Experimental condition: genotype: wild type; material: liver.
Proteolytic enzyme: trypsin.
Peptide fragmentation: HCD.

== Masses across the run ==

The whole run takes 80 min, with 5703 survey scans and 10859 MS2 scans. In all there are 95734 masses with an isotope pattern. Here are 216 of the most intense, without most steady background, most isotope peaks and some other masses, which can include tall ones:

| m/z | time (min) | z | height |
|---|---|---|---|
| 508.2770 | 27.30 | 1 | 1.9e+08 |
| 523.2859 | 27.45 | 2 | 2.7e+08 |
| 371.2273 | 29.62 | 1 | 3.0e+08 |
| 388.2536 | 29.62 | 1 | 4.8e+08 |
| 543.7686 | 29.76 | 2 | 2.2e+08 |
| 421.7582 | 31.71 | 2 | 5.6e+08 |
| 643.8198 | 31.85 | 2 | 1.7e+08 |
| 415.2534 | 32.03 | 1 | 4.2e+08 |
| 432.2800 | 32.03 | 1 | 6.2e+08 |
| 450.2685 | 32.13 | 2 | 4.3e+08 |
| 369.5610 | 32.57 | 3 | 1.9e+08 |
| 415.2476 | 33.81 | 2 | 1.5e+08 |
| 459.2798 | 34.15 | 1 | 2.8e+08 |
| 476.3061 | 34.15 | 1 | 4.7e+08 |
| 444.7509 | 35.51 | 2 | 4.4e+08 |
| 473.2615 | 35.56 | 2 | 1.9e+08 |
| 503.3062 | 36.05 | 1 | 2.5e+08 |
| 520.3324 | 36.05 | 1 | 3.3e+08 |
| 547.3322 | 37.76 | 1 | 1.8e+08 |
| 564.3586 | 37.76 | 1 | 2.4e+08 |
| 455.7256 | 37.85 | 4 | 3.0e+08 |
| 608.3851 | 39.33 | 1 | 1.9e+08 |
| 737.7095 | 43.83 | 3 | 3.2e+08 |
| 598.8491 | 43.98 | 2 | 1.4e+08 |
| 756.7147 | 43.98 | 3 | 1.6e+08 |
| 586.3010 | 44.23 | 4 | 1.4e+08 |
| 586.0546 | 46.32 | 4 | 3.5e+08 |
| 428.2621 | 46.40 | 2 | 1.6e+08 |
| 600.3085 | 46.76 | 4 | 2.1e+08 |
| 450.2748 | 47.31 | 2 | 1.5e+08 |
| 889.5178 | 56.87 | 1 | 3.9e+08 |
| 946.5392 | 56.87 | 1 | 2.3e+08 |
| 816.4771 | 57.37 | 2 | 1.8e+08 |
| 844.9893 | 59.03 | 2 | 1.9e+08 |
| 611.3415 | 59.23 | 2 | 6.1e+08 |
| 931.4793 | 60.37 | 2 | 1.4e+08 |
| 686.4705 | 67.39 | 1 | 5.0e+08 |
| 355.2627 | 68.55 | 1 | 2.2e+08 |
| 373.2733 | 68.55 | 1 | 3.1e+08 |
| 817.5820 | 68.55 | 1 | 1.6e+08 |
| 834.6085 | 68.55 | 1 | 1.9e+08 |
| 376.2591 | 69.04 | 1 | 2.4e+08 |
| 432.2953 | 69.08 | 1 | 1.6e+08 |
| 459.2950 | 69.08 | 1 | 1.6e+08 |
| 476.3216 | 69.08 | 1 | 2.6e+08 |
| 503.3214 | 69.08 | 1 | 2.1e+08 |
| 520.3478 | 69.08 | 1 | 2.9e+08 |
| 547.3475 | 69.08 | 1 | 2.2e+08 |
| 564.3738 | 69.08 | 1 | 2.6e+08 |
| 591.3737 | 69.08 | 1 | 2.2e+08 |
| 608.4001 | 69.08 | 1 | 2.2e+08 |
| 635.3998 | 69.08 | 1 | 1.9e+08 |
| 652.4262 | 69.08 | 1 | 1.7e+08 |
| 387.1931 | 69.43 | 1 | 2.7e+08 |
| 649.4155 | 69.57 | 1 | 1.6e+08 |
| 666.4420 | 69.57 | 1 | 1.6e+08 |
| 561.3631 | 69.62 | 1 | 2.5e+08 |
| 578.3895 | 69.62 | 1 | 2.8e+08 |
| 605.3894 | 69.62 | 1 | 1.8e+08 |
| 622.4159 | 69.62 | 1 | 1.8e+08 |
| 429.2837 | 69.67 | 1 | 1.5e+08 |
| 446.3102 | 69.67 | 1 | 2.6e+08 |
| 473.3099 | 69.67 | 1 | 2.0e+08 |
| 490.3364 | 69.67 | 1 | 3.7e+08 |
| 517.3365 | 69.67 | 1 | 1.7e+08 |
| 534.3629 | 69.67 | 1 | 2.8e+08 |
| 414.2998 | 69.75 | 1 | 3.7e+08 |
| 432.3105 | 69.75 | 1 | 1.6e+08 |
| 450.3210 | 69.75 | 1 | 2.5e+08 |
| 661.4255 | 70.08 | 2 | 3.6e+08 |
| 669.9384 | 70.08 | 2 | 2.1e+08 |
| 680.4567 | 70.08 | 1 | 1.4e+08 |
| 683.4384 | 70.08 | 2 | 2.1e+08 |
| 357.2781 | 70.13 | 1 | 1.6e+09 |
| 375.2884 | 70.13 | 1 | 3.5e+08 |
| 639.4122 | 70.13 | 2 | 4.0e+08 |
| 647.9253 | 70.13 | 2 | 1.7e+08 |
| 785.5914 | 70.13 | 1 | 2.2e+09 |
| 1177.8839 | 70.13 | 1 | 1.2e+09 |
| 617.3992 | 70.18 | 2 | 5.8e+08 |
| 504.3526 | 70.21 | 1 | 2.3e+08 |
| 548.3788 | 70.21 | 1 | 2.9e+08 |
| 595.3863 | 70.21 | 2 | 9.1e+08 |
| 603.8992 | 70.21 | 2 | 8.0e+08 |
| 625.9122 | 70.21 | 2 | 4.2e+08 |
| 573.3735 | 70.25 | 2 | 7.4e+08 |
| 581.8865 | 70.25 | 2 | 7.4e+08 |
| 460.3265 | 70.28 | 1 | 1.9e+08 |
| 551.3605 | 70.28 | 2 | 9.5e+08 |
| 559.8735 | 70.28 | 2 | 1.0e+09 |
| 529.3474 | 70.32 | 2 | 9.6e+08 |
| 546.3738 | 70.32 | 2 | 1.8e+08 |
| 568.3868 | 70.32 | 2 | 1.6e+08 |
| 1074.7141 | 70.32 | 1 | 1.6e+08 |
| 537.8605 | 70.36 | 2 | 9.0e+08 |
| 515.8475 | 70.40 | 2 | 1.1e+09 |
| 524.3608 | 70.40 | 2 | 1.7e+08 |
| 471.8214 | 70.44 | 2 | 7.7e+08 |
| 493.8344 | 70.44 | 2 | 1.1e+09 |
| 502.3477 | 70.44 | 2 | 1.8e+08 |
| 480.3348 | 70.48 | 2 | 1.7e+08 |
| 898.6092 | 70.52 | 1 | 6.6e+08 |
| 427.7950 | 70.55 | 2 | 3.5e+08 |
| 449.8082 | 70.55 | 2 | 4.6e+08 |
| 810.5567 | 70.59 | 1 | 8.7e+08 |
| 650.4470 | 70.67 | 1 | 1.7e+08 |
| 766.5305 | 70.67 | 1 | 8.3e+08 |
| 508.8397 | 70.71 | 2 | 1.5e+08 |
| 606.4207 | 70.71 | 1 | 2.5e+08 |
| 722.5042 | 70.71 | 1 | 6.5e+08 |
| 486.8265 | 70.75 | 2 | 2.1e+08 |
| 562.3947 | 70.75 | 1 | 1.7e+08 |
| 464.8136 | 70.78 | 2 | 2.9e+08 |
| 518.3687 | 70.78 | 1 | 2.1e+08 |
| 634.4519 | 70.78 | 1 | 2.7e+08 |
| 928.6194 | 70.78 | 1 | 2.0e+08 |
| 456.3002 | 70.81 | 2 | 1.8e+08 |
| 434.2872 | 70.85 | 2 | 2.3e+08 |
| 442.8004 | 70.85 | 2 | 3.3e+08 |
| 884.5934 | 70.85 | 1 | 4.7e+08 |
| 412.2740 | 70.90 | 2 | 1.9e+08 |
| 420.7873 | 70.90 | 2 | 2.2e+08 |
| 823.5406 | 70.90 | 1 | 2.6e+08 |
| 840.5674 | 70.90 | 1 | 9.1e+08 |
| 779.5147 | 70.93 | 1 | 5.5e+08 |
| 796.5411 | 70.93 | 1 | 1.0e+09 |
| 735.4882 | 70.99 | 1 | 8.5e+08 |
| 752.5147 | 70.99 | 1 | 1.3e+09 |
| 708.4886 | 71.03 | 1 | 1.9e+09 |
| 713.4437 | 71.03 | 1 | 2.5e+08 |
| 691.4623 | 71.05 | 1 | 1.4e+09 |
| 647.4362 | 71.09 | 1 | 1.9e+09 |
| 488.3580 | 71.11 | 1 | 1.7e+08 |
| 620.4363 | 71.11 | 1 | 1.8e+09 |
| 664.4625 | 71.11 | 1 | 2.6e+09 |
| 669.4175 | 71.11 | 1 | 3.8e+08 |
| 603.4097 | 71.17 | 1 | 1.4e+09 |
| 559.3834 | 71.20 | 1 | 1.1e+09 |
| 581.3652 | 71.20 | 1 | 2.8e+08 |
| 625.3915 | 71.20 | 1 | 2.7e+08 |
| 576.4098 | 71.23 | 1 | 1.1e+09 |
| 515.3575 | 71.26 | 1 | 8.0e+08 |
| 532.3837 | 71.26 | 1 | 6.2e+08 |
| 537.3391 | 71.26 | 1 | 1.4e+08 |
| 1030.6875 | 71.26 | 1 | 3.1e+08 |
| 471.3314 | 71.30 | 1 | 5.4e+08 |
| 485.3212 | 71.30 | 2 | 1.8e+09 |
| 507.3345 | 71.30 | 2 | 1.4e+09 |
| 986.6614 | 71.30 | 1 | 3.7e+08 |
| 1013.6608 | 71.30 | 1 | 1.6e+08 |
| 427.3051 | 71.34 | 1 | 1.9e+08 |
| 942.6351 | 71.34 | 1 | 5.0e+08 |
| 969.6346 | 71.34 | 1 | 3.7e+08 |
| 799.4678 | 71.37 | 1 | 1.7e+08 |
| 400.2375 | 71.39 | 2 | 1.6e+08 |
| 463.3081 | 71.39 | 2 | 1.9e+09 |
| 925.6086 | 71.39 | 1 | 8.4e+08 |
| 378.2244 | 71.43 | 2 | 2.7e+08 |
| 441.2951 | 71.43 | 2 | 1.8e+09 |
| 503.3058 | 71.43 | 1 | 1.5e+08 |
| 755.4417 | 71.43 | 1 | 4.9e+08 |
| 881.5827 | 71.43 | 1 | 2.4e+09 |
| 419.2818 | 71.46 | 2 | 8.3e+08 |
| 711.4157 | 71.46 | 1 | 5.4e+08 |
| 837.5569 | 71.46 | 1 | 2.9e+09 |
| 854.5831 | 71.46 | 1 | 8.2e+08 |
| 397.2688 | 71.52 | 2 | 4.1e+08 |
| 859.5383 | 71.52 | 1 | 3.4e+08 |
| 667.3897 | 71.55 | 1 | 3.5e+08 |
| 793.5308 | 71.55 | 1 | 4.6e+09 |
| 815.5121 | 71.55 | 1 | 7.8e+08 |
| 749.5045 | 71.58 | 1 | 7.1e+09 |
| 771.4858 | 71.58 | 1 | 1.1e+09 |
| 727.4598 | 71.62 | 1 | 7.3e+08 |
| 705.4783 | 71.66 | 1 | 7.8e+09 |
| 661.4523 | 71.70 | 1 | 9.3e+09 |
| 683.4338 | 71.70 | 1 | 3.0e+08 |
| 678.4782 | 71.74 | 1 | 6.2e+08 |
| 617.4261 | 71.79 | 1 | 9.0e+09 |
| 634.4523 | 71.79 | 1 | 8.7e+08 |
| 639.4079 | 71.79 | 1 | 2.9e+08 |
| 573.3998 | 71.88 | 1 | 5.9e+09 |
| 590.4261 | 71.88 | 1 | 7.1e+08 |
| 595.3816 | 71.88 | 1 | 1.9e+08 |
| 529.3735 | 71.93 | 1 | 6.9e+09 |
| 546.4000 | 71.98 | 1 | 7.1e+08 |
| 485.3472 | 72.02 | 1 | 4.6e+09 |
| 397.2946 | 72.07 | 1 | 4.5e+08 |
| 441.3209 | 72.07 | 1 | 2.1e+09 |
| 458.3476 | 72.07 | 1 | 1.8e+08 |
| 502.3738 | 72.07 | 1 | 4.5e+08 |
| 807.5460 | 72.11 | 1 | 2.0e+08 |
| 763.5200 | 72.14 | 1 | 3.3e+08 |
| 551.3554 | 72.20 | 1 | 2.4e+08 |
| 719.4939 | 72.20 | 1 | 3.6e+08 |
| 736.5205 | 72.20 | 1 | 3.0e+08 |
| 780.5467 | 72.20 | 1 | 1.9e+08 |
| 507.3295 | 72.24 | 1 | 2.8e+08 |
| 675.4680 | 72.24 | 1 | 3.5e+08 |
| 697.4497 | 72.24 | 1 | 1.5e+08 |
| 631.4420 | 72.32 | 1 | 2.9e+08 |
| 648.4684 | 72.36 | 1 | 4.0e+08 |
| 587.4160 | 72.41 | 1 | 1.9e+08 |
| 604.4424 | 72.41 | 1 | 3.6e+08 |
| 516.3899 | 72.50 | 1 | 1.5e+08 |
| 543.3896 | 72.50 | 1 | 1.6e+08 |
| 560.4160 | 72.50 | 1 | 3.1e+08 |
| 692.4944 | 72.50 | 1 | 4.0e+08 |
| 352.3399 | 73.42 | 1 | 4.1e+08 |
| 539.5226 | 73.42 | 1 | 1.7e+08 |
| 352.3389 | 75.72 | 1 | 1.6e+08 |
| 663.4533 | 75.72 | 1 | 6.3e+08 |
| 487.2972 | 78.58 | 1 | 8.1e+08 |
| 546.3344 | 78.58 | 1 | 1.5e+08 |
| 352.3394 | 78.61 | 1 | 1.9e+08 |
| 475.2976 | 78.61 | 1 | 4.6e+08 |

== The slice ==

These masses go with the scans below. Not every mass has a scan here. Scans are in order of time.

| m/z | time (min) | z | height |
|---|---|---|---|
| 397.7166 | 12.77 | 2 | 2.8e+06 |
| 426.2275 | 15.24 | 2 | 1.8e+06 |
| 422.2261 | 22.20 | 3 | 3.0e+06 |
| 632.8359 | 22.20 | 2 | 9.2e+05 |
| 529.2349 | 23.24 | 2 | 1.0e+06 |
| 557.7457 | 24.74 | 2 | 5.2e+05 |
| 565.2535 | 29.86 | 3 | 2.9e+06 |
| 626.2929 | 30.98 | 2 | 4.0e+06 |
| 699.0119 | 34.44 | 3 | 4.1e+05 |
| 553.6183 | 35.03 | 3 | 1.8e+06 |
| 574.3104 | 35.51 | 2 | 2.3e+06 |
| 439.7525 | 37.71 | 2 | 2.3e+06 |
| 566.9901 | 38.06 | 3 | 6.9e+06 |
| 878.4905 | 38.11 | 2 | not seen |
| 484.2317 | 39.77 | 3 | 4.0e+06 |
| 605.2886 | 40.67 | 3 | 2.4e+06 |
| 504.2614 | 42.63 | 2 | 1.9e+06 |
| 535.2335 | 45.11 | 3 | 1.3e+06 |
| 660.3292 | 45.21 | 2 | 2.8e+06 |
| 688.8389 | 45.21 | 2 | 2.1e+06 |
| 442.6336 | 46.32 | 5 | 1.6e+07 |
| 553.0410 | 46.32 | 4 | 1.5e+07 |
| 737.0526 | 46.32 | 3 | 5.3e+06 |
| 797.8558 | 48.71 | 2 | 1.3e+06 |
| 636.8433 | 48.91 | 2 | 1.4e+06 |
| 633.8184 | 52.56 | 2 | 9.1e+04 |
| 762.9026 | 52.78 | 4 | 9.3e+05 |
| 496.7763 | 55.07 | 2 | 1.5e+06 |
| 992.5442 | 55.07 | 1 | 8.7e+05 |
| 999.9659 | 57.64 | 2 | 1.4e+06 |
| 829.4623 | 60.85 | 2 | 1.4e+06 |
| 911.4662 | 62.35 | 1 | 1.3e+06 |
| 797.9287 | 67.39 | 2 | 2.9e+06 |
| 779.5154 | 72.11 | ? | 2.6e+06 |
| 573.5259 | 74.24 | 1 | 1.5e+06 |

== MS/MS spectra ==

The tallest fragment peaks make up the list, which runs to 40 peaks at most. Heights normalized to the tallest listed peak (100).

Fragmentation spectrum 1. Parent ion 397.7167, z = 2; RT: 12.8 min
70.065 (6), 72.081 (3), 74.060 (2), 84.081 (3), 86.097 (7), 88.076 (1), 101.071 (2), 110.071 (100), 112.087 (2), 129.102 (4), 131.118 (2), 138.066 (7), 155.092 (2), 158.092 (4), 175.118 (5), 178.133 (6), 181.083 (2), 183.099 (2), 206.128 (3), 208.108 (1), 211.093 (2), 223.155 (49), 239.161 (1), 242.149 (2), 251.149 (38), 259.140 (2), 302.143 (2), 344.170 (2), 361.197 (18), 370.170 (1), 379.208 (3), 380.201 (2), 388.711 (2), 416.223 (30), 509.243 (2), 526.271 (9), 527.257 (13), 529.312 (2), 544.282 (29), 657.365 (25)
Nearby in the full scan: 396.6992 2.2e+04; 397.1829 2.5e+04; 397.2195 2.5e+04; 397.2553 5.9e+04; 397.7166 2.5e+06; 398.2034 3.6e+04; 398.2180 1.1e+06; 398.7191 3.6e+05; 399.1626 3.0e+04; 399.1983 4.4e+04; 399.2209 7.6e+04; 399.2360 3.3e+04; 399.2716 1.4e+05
Fragment matches: y1 +R 175.118, y4 +PSG 416.223, y5 +Q 544.282, y6 +L 657.365, b2 +HL 251.149, b3 +Q 379.208, y1-NH3 158.092, y3-NH3 302.143, y5-H2O 526.271, y5-NH3 527.257, b3-H2O 361.197, a2 223.155, p-H2O++ 388.711, internal LQ 242.149, internal QPSG 370.170, Imm-P 70.065, Imm-L/I 86.097, Imm-Q 101.071, Imm-H 110.071, Imm-R-NH3 112.087
Best match: HLQPSGR, 95%

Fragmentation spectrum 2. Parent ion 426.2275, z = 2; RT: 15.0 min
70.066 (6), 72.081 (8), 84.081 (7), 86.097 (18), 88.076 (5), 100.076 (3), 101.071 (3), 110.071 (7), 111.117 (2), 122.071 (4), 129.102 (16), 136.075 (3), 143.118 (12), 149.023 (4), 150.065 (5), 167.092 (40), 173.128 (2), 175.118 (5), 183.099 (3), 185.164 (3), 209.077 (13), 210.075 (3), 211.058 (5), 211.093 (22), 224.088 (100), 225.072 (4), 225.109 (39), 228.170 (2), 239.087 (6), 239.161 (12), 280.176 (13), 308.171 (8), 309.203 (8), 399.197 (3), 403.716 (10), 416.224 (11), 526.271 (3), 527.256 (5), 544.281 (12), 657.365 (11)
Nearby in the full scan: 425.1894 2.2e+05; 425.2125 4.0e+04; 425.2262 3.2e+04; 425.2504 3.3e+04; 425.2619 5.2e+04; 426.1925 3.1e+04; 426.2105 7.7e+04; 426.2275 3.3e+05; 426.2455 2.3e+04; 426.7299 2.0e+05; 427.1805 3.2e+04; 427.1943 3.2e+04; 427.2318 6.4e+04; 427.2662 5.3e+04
Fragment matches: y1 +R 175.118, y4 +PSG 416.224, y5 +Q 544.281, y6 +L 657.365, b2 +H(+57.02)L 308.171, y4-NH3 399.197, y5-H2O 526.271, y5-NH3 527.256, a1 167.092, a2 280.176, Imm-P 70.066, Imm-L/I 86.097, Imm-Q 101.071, Imm-H 110.071
Best match: H(+57.02)LQPSGR, 45%; or (+57.02)-HLQPSGR, 40%
The doubt is over which residue is modified.

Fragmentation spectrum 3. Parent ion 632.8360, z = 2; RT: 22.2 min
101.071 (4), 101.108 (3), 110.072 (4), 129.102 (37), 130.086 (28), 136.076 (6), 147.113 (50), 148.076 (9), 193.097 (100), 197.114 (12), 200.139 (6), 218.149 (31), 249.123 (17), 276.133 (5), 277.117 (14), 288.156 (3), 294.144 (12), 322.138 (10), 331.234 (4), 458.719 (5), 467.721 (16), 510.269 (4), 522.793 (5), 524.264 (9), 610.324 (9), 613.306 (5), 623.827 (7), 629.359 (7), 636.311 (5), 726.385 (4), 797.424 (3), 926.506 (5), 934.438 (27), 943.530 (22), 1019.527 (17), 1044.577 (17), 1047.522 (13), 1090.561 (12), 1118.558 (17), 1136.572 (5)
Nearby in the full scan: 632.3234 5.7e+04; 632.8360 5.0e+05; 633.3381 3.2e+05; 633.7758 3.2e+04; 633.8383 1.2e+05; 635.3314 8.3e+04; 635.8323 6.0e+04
Fragment matches: y1 +K 147.113, y2 +A 218.149, y3 +L 331.234, y6 +PSN 629.359, y9 +GTR 943.530, y10 +T 1044.577, y10++ 522.793, b2 +(+57.02)-YT 322.138, b5 +GTR 636.311, b8 +PSN 934.438, b8++ 467.721, b9 +L 1047.522, b9++ 524.264, b10 +A 1118.558, y1-H2O 129.102, y1-NH3 130.086, y2-H2O 200.139, y9-NH3 926.506, b8-H2O++ 458.719, a1 193.097, a2 294.144, a9 1019.527, a10 1090.561, p-H2O++ 623.827, Imm-K 101.108, Imm-Y 136.076
Best match: (+57.02)-YTGTRPSNLAK, 85%

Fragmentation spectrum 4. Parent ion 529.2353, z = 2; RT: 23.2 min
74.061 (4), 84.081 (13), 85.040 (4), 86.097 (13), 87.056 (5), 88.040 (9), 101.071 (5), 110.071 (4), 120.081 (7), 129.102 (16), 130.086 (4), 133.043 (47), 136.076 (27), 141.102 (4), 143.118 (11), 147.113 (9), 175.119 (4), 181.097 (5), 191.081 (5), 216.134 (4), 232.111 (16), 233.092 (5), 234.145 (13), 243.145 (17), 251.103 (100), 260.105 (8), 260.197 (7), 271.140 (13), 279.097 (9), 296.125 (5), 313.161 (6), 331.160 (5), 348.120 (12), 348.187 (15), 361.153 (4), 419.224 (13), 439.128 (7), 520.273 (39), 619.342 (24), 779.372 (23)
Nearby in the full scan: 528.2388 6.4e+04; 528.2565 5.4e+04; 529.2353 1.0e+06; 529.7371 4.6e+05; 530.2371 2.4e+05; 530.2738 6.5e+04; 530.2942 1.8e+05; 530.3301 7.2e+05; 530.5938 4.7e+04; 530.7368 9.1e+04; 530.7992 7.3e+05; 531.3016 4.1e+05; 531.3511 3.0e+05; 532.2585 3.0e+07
Fragment matches: y1 +K 147.113, y2 +S 234.145, y3 +N 348.187, y4 +A 419.224, y5 +T 520.273, y6 +V 619.342, y7 +C(+57.02) 779.372, b2 +DY 279.097, b3 +C(+57.02) 439.128, y1-H2O 129.102, y1-NH3 130.086, y2-H2O 216.134, y3-NH3 331.160, a1 88.040, a2 251.103, internal C(+57.02)V-CO 232.111, internal C(+57.02)V 260.105, internal C(+57.02)VT 361.153, Imm-T 74.061, Imm-K-NH3 84.081, Imm-N 87.056, Imm-C(cam) 133.043, Imm-Y 136.076
Best match: DYC(+57.02)VTANSK, 99%

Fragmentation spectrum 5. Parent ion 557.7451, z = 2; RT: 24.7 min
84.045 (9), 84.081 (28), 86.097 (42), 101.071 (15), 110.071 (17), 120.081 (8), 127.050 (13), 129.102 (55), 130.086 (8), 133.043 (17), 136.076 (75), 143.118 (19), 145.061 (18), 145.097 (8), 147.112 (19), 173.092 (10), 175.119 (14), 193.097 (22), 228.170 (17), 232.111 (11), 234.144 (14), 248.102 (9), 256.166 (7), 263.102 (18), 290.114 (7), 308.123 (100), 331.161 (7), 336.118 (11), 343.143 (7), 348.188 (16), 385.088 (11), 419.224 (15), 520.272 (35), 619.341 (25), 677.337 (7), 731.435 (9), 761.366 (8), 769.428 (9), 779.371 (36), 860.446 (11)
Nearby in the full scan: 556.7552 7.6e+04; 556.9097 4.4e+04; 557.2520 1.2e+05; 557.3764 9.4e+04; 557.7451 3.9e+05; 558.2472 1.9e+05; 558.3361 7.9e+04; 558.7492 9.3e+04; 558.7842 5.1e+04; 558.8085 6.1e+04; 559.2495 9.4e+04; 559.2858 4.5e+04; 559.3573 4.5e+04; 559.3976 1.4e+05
Against scan 4, this peptide measures about 57.02 Da heavier. The peaks in common include that scan's y1, y2, y3, y4, y5, y6 and y7. Moved by the same mass: that scan's b2 to 336.118.
Fragment matches: y1 +K 147.112, y2 +S 234.144, y3 +N 348.188, y4 +A 419.224, y5 +T 520.272, y6 +V 619.341, y7 +C(+57.02) 779.371, b2 +(+57.02)-DY 336.118, y1-H2O 129.102, y1-NH3 130.086, y3-NH3 331.161, y7-H2O 761.366, a1 145.061, a2 308.123, internal TA-CO 145.097, internal TA 173.092, Imm-K-NH3 84.081, Imm-C(cam) 133.043, Imm-Y 136.076
Best match: (+57.02)-DYC(+57.02)VTANSK, 65%; or D(+57.02)YC(+57.02)VTANSK, 5%
The doubt is over which residue is modified.

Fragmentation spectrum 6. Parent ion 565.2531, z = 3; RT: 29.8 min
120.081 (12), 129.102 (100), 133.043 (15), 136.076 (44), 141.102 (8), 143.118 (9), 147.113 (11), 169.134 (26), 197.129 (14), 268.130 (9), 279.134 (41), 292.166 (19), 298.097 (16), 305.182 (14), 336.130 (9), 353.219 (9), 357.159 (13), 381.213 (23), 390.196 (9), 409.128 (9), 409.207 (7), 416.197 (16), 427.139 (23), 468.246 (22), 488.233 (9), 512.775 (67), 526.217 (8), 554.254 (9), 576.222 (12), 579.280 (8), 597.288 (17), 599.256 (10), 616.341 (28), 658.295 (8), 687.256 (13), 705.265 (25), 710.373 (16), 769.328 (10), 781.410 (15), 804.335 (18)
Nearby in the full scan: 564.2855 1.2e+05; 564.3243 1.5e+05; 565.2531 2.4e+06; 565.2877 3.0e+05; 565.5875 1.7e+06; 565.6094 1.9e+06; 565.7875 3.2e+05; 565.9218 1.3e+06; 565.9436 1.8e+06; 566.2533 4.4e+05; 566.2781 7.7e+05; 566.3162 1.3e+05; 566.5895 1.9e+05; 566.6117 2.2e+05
Fragment matches: y2 +PY 279.134, y3 +H 416.197, y4 +C(+57.02) 576.222, y5 +E 705.265, y6 +V 804.335, b2 +YK 292.166, y5-H2O 687.256, internal PVC(+57.02) 357.159, internal EC(+57.02)H-H2O 409.128, internal EC(+57.02)H 427.139, internal PVC(+57.02)NQ 599.256, Imm-C(cam) 133.043, Imm-Y 136.076
Best match: YKPVC(+57.02)NQVEC(+57.02)HPY, 99%

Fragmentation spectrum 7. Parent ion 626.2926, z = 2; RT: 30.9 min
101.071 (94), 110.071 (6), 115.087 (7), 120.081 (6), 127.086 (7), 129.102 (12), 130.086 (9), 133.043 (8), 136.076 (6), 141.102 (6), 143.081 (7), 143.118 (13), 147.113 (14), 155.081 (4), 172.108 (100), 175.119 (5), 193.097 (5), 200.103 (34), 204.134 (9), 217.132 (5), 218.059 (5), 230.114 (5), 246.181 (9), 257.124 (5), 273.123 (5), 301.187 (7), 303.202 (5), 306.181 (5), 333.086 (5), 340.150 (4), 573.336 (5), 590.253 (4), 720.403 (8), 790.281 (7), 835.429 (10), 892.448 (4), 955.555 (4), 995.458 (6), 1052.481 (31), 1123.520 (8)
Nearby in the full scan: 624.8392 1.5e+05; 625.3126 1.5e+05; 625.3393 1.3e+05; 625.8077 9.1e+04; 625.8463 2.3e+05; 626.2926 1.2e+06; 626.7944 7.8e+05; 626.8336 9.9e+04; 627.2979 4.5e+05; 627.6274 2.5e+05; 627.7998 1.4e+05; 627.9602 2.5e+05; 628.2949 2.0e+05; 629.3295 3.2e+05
Fragment matches: y1 +K 147.113, y2 +V 246.181, y5 +NNV 573.336, y6 +F 720.403, y7 +D 835.429, y8 +C(+57.02) 995.458, y9 +G 1052.481, y10 +A 1123.520, b2 +(+57.02)-AA 200.103, b3 +G 257.124, y1-H2O 129.102, y1-NH3 130.086, a1 101.071, a2 172.108, internal GC(+57.02) 218.059, internal GC(+57.02)D 333.086, Imm-F 120.081, Imm-C(cam) 133.043
Best match: (+57.02)-AAGC(+57.02)DFNNVVK, 85%

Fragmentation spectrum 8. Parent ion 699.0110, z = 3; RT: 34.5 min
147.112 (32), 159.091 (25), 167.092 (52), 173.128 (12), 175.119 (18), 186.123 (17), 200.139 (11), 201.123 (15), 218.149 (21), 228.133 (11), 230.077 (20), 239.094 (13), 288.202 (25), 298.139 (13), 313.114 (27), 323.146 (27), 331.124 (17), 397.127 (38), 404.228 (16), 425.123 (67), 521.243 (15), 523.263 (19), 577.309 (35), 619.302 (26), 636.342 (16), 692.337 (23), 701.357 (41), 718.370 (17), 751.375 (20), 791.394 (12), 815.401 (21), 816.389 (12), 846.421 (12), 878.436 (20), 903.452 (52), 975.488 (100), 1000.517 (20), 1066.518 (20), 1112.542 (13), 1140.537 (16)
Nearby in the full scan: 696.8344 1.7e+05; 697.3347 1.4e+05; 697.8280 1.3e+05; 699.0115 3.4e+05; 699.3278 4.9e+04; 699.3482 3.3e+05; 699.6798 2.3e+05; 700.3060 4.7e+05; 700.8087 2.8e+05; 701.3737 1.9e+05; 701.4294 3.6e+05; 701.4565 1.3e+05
Fragment matches: y1 +K 147.112, y2 +A 218.149, y3 +W 404.228, y6 +PAE 701.357, y7 +N 815.401, y9 +GK 1000.517, b2 +(+57.02)-HQ 323.146, b4 +TV 523.263, b5 +L 636.342, b6 +D 751.375, y2-H2O 200.139, y2-NH3 201.123, y10-NH3 1112.542, y16-NH3++ 878.436, a1 167.092, internal PAE 298.139, internal DNT-H2O 313.114, internal DNT 331.124, Imm-W 159.091
Best match: (+57.02)-HQTVLDNTEGKNPAEWAK, 35%; or H(+57.02)QTVLDNTEGKNPAEWAK, 35%
The doubt is over which residue is modified.

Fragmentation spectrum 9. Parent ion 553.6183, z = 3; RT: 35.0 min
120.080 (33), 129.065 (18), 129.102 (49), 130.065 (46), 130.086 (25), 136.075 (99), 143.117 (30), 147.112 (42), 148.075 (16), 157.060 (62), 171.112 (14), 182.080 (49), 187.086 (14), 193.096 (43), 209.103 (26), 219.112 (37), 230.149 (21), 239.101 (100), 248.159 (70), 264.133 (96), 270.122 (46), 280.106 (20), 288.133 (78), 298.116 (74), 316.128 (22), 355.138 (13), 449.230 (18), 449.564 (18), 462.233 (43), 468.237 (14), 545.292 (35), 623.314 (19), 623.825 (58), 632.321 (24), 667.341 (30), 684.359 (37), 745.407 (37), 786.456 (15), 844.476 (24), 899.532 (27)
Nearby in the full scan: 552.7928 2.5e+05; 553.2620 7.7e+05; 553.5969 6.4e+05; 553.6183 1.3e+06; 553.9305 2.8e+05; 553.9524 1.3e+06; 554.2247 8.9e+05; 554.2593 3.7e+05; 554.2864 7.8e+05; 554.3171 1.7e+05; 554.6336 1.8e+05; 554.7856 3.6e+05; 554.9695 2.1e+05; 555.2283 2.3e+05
Fragment matches: y1 +K 147.112, y2 +T 248.159, y5 +PAE 545.292, y6 +S 632.321, y7 +L 745.407, y8 +V 844.476, y13++ 684.359, b1 +(+57.02)-A 129.065, b4 +YGI 462.233, y1-H2O 129.102, y1-NH3 130.086, y2-H2O 230.149, a2 264.133, Imm-Y 136.075
Best match: (+57.02)-AYGIESHVLSPAETK, 90%

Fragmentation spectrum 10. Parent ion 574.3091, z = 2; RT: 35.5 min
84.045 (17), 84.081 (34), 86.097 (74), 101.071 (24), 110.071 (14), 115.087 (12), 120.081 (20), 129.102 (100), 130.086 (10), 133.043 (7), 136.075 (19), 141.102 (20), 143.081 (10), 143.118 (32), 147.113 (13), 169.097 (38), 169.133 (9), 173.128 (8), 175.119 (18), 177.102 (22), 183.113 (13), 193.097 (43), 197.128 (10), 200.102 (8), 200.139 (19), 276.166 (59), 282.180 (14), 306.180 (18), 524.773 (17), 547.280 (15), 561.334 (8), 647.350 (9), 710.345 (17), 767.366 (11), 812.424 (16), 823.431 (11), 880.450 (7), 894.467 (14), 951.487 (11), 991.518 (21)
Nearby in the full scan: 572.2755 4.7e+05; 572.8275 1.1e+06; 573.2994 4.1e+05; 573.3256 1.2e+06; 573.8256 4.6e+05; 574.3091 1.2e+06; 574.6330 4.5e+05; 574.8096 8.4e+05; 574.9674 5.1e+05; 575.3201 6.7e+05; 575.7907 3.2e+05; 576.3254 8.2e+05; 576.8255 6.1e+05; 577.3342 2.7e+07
Fragment matches: y1 +R 175.119, y2 +T 276.166, y5 +GVD 547.280, y6 +Y 710.345, y7 +I 823.431, y8 +A 894.467, y9 +P 991.518, a1 129.102, internal PA-CO 141.102, internal PA 169.097, internal PAI 282.180, Imm-L/I 86.097, Imm-Y 136.075
Best match: (+57.02)-VPAIYGVDTR, 70%

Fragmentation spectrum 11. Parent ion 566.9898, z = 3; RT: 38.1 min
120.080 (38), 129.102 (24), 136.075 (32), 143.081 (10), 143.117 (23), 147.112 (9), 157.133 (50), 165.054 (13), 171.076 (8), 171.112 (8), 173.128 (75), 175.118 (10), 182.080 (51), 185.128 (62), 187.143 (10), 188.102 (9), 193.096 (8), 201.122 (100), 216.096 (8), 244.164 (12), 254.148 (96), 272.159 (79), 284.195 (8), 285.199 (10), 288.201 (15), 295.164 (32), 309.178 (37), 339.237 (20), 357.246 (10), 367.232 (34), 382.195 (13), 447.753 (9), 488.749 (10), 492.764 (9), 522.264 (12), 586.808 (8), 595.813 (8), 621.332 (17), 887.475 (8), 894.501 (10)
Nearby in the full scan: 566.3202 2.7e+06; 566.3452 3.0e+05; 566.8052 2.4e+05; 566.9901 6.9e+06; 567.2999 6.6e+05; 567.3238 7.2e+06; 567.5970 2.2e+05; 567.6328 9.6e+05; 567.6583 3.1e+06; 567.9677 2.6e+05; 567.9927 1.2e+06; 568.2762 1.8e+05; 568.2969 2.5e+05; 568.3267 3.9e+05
Fragment matches: y1 +K 147.112, y8 894.501, y8++ 447.753, b5 522.264, b6 +V 621.332, y1-H2O 129.102
Best match: GHEVVVIAPEASIHIK, 90%

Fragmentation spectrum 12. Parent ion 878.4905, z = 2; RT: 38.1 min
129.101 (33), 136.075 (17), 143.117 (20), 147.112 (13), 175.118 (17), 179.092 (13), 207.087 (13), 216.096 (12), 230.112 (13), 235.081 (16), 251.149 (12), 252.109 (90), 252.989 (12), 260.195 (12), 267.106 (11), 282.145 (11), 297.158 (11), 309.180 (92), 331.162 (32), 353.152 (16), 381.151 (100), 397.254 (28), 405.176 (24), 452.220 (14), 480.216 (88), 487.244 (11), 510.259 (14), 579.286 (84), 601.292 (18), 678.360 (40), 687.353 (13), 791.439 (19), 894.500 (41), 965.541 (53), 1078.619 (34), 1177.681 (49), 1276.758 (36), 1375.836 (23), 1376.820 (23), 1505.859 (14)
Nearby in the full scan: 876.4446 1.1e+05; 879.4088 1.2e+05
Relative to scan 11, the neutral mass is about 57.02 Da heavier. Recurring here: scan 11's y1 and y8. Shifted by that mass: that scan's b5 to 579.286, b6 to 678.360.
Fragment matches: y1 +K 147.112, y2 +I 260.195, y3 +H 397.254, y8 894.500, y9 +A 965.541, y10 +I 1078.619, y11 +V 1177.681, y12 +V 1276.758, y13 +V 1375.836, b2 +(+57.02)-GH 252.109, b3 +E 381.151, b4 +V 480.216, b5 +V 579.286, b6 +V 678.360, b7 +I 791.439, y1-H2O 129.101, a3 353.152, a4 452.220, internal IH 251.149, internal HE 267.106
Best match: (+57.02)-GHEVVVIAPEASIHIK, 65%; or GH(+57.02)EVVVIAPEASIHIK, 5%
The doubt is over which residue is modified.

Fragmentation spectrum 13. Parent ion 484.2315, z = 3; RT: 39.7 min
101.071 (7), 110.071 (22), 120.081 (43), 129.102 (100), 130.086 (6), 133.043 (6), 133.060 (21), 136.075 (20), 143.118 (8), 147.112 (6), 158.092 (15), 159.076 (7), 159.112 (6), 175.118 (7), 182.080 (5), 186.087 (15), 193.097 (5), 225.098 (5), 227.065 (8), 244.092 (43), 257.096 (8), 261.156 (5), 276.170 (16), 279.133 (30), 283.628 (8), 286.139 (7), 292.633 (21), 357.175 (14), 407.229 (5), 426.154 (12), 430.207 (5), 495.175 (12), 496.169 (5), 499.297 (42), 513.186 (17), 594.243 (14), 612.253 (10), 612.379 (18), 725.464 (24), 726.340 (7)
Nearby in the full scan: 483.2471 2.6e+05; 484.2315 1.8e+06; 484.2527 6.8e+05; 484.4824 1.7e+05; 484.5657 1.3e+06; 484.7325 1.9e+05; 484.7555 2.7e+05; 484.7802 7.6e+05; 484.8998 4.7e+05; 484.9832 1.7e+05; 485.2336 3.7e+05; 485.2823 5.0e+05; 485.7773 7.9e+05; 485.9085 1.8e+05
Fragment matches: y1 +Y 182.080, y2 +P 279.133, y3 +K 407.229, y6 +GDF 726.340, b3 +C(+57.02)QH 426.154, b4 +S 513.186, b4++ 257.096, b5 +V 612.253, b4-H2O 495.175, b5-H2O 594.243, a1 133.043, internal LGD 286.139, Imm-Q 101.071, Imm-H 110.071, Imm-F 120.081, Imm-Y 136.075
Best match: C(+57.02)QHSVLGDFKPY, 99%

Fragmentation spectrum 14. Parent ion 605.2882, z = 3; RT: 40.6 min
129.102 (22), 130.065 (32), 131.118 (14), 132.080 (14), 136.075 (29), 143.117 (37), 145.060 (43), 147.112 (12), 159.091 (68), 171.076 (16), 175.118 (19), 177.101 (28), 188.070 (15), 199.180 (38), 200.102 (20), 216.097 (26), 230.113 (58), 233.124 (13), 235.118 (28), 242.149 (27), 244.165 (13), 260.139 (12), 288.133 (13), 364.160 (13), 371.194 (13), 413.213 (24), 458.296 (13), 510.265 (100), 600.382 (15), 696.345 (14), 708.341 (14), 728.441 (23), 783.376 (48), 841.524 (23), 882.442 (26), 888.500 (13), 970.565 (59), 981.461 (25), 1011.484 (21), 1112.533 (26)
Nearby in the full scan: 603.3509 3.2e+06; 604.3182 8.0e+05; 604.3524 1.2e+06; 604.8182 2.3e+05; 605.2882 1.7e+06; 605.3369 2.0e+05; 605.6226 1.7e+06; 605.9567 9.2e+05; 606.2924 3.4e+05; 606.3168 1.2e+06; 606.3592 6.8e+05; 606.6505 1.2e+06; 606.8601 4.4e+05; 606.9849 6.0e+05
Fragment matches: y1 +K 147.112, y3 +HE 413.213, y4 +P 510.265, y5 +W 696.345, y6 +S 783.376, y7 +V 882.442, y8 +E 1011.484, y9 +T 1112.533, b2 +SG 145.060, b3 +A 216.097, y1-H2O 129.102, internal PHE 364.160, Imm-W 159.091
Best match: SGAQATWTEVSWPHEK, 99%

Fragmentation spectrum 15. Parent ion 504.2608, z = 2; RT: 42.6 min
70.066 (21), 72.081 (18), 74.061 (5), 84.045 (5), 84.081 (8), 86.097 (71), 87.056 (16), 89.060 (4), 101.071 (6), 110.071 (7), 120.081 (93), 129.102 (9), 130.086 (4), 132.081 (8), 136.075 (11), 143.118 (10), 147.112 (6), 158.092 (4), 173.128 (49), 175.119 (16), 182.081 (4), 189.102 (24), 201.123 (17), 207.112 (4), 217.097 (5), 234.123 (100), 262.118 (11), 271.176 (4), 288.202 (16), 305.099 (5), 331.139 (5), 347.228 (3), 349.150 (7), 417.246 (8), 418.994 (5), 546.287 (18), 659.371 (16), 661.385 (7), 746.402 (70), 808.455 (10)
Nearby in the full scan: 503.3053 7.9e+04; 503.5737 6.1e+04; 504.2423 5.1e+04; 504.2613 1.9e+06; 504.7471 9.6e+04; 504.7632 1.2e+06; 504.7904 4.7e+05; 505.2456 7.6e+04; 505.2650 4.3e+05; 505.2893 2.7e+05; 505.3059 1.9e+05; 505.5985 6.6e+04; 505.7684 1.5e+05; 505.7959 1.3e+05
Fragment matches: y1 +R 175.119, y2 +L 288.202, y3 +E 417.246, y4 +E 546.287, y5 +L 659.371, y6 +S 746.402, b2 +(+57.02)-GF 262.118, b3 +S 349.150, y1-NH3 158.092, y2-NH3 271.176, b3-H2O 331.139, a1 87.056, a2 234.123, internal SL-CO 173.128, internal SL 201.123, Imm-E-H2O 84.045, Imm-L/I 86.097, Imm-F 120.081
Best match: (+57.02)-GFSLEELR, 70%

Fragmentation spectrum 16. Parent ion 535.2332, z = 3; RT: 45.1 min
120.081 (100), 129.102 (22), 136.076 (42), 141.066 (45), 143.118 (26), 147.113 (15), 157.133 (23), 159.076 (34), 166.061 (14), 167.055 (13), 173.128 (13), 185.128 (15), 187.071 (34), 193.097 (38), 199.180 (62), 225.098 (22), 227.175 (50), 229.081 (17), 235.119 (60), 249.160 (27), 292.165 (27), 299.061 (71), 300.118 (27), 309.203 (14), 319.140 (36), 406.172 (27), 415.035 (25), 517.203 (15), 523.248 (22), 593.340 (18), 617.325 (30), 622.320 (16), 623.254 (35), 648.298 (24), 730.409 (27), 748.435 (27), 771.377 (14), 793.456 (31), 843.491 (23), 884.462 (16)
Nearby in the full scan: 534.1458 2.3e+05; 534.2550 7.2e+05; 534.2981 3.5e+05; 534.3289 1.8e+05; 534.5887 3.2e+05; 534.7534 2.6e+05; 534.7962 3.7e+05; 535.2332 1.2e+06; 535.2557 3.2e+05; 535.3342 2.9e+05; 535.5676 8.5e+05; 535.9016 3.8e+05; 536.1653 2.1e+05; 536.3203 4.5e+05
Fragment matches: y2 +HY 319.140, y3 +S 406.172, y5 +LE 648.298, b2 +AD 187.071, y4-H2O 517.203, a2 159.076, Imm-F 120.081, Imm-Y 136.076
Best match: ADPHLC(+57.02)DFLESHY, 80%

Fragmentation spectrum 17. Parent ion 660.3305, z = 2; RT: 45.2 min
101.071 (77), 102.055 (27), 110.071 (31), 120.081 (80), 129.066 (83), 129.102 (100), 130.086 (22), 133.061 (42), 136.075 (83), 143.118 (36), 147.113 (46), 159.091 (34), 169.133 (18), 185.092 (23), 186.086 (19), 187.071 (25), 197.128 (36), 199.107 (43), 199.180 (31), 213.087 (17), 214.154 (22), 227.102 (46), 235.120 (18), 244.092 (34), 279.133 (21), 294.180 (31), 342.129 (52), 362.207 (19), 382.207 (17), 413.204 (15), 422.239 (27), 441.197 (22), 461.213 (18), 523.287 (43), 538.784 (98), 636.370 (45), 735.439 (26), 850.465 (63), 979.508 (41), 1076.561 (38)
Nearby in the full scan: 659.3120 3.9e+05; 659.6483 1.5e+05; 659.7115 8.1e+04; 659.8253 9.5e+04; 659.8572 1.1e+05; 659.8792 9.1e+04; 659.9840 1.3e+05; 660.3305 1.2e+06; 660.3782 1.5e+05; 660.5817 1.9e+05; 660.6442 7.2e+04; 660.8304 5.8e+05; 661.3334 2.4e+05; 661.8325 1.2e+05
Fragment matches: y1 +K 147.113, y2 +F 294.180, y4 +GA 422.239, y5 +T 523.287, y6 +I 636.370, y7 +V 735.439, y8 +D 850.465, y9 +E 979.508, y10 +P 1076.561, y10++ 538.784, b2 +GA 129.066, b3 +D 244.092, y1-H2O 129.102, y1-NH3 130.086, a2 101.071, internal DP-CO 185.092, internal AD 187.071, internal PE-CO 199.107, internal DP 213.087, internal PE 227.102, internal DPE 342.129, internal PEDV 441.197, Imm-E 102.055, Imm-F 120.081
Best match: GADPEDVITGAFK, 99%

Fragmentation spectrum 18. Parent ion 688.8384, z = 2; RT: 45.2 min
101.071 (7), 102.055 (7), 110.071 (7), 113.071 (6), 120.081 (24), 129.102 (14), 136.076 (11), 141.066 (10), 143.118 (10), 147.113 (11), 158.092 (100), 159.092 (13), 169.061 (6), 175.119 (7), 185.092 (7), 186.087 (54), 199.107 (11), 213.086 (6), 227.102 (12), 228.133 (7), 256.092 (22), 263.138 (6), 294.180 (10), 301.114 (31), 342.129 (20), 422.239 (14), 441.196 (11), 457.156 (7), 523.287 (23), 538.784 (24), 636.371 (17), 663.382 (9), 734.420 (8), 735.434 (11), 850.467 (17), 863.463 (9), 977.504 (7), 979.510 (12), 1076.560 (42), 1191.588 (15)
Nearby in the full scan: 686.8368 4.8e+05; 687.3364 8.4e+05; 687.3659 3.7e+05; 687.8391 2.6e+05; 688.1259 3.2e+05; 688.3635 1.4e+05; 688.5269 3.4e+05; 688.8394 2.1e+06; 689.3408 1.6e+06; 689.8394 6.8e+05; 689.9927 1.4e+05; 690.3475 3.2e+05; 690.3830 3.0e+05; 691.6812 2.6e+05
Compared with scan 17, the neutral mass is about 57.02 Da heavier. Recurring here: that scan's y4, y5, y6, y7, y8, y9, y10 and y10++. Moved by the same mass: scan 17's b2 to 186.087, b3 to 301.114.
Fragment matches: y1 +K 147.113, y2 +F 294.180, y4 +GA 422.239, y5 +T 523.287, y6 +I 636.371, y7 +V 735.434, y8 +D 850.467, y9 +E 979.510, y10 +P 1076.560, y10++ 538.784, y11 +D 1191.588, b2 +(+57.02)-GA 186.087, b3 +D 301.114, y1-H2O 129.102, a2 158.092, internal DP-CO 185.092, internal PE-CO 199.107, internal DP 213.086, internal PE 227.102, internal DPE 342.129, internal PEDV 441.196, internal DPED 457.156, Imm-E 102.055, Imm-F 120.081
Best match: (+57.02)-GADPEDVITGAFK, 65%

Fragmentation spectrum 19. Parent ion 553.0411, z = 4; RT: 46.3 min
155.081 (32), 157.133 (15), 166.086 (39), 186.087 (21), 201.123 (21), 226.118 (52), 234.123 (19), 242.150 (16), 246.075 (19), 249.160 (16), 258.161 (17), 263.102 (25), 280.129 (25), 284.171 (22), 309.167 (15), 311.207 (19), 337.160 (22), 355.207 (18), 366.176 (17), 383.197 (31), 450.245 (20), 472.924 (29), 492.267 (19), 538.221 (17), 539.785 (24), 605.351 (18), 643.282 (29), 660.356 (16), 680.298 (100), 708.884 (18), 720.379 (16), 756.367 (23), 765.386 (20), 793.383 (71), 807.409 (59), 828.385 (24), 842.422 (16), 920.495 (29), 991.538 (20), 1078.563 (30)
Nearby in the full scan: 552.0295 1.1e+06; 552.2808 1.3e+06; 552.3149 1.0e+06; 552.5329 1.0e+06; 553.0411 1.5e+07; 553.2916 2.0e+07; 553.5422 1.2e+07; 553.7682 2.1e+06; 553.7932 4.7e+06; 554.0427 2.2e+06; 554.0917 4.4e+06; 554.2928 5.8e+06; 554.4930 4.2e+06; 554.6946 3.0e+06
Fragment matches: y2 +HK 284.171, y3 +A 355.207, y4 +H 492.267, y5 +L 605.351, y6 +D 720.379, y7 +S 807.409, y8 +L 920.495, y9 +A 991.538, y10 +S 1078.563, y10++ 539.785, y13++ +GAL 660.356, y14++ +P 708.884, y14+++ 472.924, b4 337.160, b5 +L 450.245, b7 +DD 680.298, b8 +L 793.383, a4 309.167, a8 765.386, internal PG 155.081, internal LS 201.123, internal PGA 226.118, internal GAL 242.150, internal HLD 366.176
Best match: AAGHLDDLPGALSALSDLHAHK, 99%

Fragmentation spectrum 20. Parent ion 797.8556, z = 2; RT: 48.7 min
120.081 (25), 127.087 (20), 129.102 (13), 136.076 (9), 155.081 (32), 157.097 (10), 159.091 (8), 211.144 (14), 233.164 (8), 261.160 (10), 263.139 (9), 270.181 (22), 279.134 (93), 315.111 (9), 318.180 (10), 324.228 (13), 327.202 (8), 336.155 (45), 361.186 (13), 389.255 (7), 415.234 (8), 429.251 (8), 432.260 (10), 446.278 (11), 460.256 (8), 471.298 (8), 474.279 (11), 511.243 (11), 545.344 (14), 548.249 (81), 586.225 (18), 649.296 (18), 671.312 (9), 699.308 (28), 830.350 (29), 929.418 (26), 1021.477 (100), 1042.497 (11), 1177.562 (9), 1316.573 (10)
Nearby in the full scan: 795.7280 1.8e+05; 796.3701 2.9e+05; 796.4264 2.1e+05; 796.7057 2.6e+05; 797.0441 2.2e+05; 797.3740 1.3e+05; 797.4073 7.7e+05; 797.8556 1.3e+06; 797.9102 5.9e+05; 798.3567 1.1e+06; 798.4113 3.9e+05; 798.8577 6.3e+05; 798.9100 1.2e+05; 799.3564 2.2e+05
Fragment matches: y2 +PY 279.134, y3 +G 336.155, b5 586.225, b6 +I 699.308, b7 +M 830.350, b8 +V 929.418, b9 +L 1042.497, b12 +GC(+57.02)G 1316.573, a6 671.312, internal VLG 270.181, internal C(+57.02)GP 315.111, Imm-F 120.081, Imm-Y 136.076
Best match: FDEHGIMVLGC(+57.02)GPY, 99%

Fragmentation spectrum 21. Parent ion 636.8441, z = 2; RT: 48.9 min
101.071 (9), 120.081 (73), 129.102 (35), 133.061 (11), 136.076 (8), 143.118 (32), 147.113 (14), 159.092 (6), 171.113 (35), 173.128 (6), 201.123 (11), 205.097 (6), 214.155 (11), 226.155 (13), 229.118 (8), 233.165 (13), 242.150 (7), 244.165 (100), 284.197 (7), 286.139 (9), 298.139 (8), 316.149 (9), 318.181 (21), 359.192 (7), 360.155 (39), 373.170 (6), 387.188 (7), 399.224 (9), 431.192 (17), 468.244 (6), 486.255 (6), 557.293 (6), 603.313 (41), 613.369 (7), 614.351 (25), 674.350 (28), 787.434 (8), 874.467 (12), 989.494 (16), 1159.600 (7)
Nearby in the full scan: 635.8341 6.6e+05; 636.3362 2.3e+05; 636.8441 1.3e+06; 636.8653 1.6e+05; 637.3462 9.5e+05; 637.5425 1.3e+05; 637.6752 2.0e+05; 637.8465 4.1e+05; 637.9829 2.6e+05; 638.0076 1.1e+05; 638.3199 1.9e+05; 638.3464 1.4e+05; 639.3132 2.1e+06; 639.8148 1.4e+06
Fragment matches: y1 +K 147.113, y2 +P 244.165, y3 +D 359.192, y5 +PF 603.313, y6 +A 674.350, y7 +L 787.434, y8 +S 874.467, y9 +D 989.494, y11 +GL 1159.600, b2 +LG 171.113, b3 +L 284.197, b4 +D 399.224, b5 +S 486.255, y1-H2O 129.102, y2-H2O 226.155, b5-H2O 468.244, a2 143.118, internal SL-CO 173.128, internal SL 201.123, internal LD 229.118, internal GLD 286.139, internal LDS-H2O 298.139, internal LDS 316.149, internal PFD 360.155, internal GLDS 373.170, internal DSLA 387.188, internal APFD 431.192, Imm-F 120.081
Best match: LGLDSLAPFDPK, 99%

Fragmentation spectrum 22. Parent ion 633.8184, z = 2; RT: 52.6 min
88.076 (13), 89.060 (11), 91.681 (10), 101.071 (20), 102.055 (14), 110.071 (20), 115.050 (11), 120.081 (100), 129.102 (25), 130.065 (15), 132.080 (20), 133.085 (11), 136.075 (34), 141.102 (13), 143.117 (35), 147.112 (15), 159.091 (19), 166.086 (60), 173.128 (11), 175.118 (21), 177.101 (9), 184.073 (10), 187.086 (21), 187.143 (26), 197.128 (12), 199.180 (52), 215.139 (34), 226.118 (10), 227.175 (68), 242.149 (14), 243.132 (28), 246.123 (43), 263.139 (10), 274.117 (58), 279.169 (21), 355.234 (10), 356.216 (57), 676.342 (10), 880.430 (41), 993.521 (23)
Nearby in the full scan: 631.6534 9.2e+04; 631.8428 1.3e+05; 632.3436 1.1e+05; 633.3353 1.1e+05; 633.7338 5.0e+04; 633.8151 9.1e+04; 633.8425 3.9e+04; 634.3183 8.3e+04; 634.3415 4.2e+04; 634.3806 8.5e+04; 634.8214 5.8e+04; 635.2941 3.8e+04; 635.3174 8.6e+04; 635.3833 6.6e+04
Fragment matches: y1 +R 175.118, y5 676.342, y7 +GF 880.430, y8 +L 993.521, b2 +SW 274.117, a2 246.123, Imm-E 102.055, Imm-F 120.081, Imm-W 159.091
Best match: SWLGFEVLC(+57.02)R, 75%

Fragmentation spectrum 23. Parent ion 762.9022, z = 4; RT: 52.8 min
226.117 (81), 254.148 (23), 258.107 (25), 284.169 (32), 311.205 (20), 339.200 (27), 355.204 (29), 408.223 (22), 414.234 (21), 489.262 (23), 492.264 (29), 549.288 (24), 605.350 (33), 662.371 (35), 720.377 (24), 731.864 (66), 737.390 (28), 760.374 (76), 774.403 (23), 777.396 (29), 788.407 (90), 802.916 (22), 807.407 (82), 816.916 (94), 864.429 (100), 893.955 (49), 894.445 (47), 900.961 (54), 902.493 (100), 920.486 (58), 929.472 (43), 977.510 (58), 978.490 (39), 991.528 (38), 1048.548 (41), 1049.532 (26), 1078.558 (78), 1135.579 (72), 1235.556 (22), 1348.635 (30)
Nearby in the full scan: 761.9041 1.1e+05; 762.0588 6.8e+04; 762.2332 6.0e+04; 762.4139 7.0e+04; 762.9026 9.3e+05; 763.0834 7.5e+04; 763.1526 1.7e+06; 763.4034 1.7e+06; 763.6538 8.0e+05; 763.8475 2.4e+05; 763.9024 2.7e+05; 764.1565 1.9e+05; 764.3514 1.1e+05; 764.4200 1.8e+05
Fragment matches: y2 +HK 284.169, y3 +A 355.204, y4 +H(+57.02) 549.288, y5 +L 662.371, y6 +D 777.396, y7 +S 864.429, y8 +L 977.510, y8++ 489.262, y9 +A 1048.548, y10 +S 1135.579, y14++ 737.390, b4 414.234, b15++ 731.864, b16++ +L 788.407, b19++ +PGA 900.961, y6-NH3 760.374, internal PGA 226.117, internal ADA 258.107, internal LPGA 339.200
Best match: KVADALANAAGHLDDLPGALSALSDLH(+57.02)AHK, 30%

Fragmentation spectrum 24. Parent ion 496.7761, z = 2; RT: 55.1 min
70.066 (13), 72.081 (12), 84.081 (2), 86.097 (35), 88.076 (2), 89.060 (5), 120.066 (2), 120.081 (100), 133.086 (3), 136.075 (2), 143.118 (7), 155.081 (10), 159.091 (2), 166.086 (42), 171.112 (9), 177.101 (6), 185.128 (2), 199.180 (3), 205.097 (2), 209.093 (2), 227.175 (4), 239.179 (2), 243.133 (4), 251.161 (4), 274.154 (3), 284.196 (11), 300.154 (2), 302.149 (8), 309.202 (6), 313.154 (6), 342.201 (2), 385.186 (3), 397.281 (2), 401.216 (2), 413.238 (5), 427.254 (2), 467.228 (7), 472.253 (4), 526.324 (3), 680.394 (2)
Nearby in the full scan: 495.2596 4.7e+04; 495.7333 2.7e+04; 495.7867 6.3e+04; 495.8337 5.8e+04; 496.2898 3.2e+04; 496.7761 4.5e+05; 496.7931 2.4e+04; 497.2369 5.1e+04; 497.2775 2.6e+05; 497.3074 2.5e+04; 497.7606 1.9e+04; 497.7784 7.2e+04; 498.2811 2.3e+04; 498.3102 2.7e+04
Fragment matches: y1 +F 166.086, y2 +F 313.154, y4 +PG 467.228, b2 +VA 171.112, b3 +I 284.196, b4 +I 397.281, b5 +E 526.324, b7 +PG 680.394, a2 143.118, internal PG 155.081, internal GF-CO 177.101, internal AI 185.128, internal II-CO 199.180, internal GF 205.097, internal II 227.175, internal IE 243.133, internal PGF 302.149, internal AIIE 427.254, Imm-P 70.066, Imm-V 72.081, Imm-L/I 86.097, Imm-F 120.081
Best match: VAIIEPGFF, 99%

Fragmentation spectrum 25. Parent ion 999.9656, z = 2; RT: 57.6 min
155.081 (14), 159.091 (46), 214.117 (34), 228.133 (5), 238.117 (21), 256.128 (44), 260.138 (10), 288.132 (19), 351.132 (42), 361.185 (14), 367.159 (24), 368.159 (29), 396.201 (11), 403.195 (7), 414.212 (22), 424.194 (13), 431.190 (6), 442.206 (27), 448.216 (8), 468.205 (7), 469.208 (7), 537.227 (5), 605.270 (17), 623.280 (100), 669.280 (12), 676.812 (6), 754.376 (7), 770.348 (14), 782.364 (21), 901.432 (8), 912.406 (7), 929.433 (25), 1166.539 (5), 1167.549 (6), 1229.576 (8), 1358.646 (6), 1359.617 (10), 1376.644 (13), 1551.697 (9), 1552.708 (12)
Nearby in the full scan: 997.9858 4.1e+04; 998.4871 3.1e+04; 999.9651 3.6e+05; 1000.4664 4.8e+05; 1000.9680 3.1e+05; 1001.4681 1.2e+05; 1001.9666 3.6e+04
Fragment matches: y2 +WY 368.159, y3 +T 469.208, y5 +PG 623.280, y6 +F 770.348, y14 1551.697, b2 +VN 214.117, b3 +F 361.185, b4 +S 448.216, b12 1229.576, b13 +F 1376.644, y5-H2O 605.270, y10-H2O 1167.549, b4-NH3 431.190, b13-NH3 1359.617, internal PG 155.081, internal NL 228.133, internal PGT-H2O 238.117, internal PGT 256.128, internal TW-CO 260.138, internal TW 288.132, internal PPGD 367.159, internal FPGT 403.195, internal PGTW 442.206, internal PPGDT 468.205, Imm-W 159.091, y14 isotope 1552.708
Best match: VNFSPPGDTSNLFPGTWY, 90%

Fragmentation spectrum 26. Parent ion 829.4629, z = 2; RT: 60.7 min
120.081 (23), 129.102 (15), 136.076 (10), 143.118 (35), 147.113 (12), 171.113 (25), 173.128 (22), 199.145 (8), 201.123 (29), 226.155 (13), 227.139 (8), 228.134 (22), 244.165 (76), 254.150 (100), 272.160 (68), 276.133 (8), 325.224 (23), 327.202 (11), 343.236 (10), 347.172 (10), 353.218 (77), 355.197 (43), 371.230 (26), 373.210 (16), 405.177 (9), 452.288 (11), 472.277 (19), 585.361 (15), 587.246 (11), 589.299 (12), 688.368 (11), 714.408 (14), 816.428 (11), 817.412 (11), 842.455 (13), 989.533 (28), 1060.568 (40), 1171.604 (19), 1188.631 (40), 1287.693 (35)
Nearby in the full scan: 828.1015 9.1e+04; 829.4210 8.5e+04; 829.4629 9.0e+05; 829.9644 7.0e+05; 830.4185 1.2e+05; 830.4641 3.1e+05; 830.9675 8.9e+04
Fragment matches: y1 +K 147.113, y2 +P 244.165, y3 +E 373.210, y4 +V 472.277, y5 +L 585.361, y6 +E 714.408, y7 +Q 842.455, y8 +F 989.533, y9 +A 1060.568, y10 +Q 1188.631, y11 +V 1287.693, b2 +GL 171.113, b3 +T 272.160, b4 +V 371.230, y1-H2O 129.102, y2-H2O 226.155, y2-NH3 227.139, y3-H2O 355.197, y10-NH3 1171.604, b3-H2O 254.150, b4-H2O 353.218, b5-H2O 452.288, a2 143.118, a4 343.236, internal TV-CO 173.128, internal VV 199.145, internal TV 201.123, internal VQ 228.134, internal FQ 276.133, internal VVQ 327.202, internal QAF 347.172, internal FQE 405.177, Imm-F 120.081
Best match: GLTVVQAFQELVEPK, 99%

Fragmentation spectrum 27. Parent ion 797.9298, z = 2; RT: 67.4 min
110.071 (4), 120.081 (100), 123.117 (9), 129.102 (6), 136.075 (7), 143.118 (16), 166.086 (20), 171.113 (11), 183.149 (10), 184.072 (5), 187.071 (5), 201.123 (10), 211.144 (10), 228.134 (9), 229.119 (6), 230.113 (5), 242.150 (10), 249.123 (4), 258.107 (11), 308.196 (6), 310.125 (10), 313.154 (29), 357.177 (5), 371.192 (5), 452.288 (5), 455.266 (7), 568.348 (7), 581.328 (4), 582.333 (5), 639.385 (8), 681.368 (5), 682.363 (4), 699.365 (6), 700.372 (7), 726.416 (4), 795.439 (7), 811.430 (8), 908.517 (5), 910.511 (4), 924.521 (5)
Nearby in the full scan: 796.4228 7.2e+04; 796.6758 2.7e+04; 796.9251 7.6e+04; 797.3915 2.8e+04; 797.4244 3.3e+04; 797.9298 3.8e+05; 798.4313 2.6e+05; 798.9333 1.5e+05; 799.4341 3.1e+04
Fragment matches: y1 +F 166.086, y2 +F 313.154, b2 +AV 171.113, b3 +G 228.134, b4 +E 357.177, b8 811.430, b9 +L 924.521, a2 143.118, internal PL-CO 183.149, internal GE 187.071, internal SI 201.123, internal PL 211.144, internal PPL 308.196, internal PPLF 455.266, internal PPLFL 568.348, internal PPLFLA 639.385, Imm-F 120.081
Best match: AVGEPPLFLASSIFF, 99%

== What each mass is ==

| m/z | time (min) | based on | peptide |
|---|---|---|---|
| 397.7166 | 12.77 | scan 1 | HLQPSGR |
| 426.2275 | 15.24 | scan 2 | H(+57.02)LQPSGR (site uncertain) |
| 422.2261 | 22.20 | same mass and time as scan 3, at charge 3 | (+57.02)-YTGTRPSNLAK |
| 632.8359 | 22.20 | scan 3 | (+57.02)-YTGTRPSNLAK |
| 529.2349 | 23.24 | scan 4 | DYC(+57.02)VTANSK |
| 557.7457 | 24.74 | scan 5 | (+57.02)-DYC(+57.02)VTANSK (uncertain) |
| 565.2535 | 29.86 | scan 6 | YKPVC(+57.02)NQVEC(+57.02)HPY |
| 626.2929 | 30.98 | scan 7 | (+57.02)-AAGC(+57.02)DFNNVVK |
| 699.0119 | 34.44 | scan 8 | (+57.02)-HQTVLDNTEGKNPAEWAK (only a guess) |
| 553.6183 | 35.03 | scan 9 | (+57.02)-AYGIESHVLSPAETK |
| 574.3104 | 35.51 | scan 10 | (+57.02)-VPAIYGVDTR (uncertain) |
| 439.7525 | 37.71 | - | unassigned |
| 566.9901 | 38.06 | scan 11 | GHEVVVIAPEASIHIK |
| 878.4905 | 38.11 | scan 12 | (+57.02)-GHEVVVIAPEASIHIK (uncertain) |
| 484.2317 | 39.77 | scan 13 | C(+57.02)QHSVLGDFKPY |
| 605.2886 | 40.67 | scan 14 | SGAQATWTEVSWPHEK |
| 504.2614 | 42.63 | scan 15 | (+57.02)-GFSLEELR (uncertain) |
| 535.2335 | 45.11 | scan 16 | ADPHLC(+57.02)DFLESHY (uncertain) |
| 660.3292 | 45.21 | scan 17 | GADPEDVITGAFK |
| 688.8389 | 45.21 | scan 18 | (+57.02)-GADPEDVITGAFK (uncertain) |
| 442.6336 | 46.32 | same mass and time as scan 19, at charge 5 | AAGHLDDLPGALSALSDLHAHK |
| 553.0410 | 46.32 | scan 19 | AAGHLDDLPGALSALSDLHAHK |
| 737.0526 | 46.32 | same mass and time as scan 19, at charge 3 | AAGHLDDLPGALSALSDLHAHK |
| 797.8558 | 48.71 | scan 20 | FDEHGIMVLGC(+57.02)GPY |
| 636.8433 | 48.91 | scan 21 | LGLDSLAPFDPK |
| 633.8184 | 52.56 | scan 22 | SWLGFEVLC(+57.02)R (uncertain) |
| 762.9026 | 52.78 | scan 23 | KVADALANAAGHLDDLPGALSALSDLH(+57.02)AHK (only a guess) |
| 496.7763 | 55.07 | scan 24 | VAIIEPGFF |
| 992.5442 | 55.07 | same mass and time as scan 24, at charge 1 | VAIIEPGFF |
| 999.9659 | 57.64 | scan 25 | VNFSPPGDTSNLFPGTWY |
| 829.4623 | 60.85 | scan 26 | GLTVVQAFQELVEPK |
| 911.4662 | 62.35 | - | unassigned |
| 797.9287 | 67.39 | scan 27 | AVGEPPLFLASSIFF |
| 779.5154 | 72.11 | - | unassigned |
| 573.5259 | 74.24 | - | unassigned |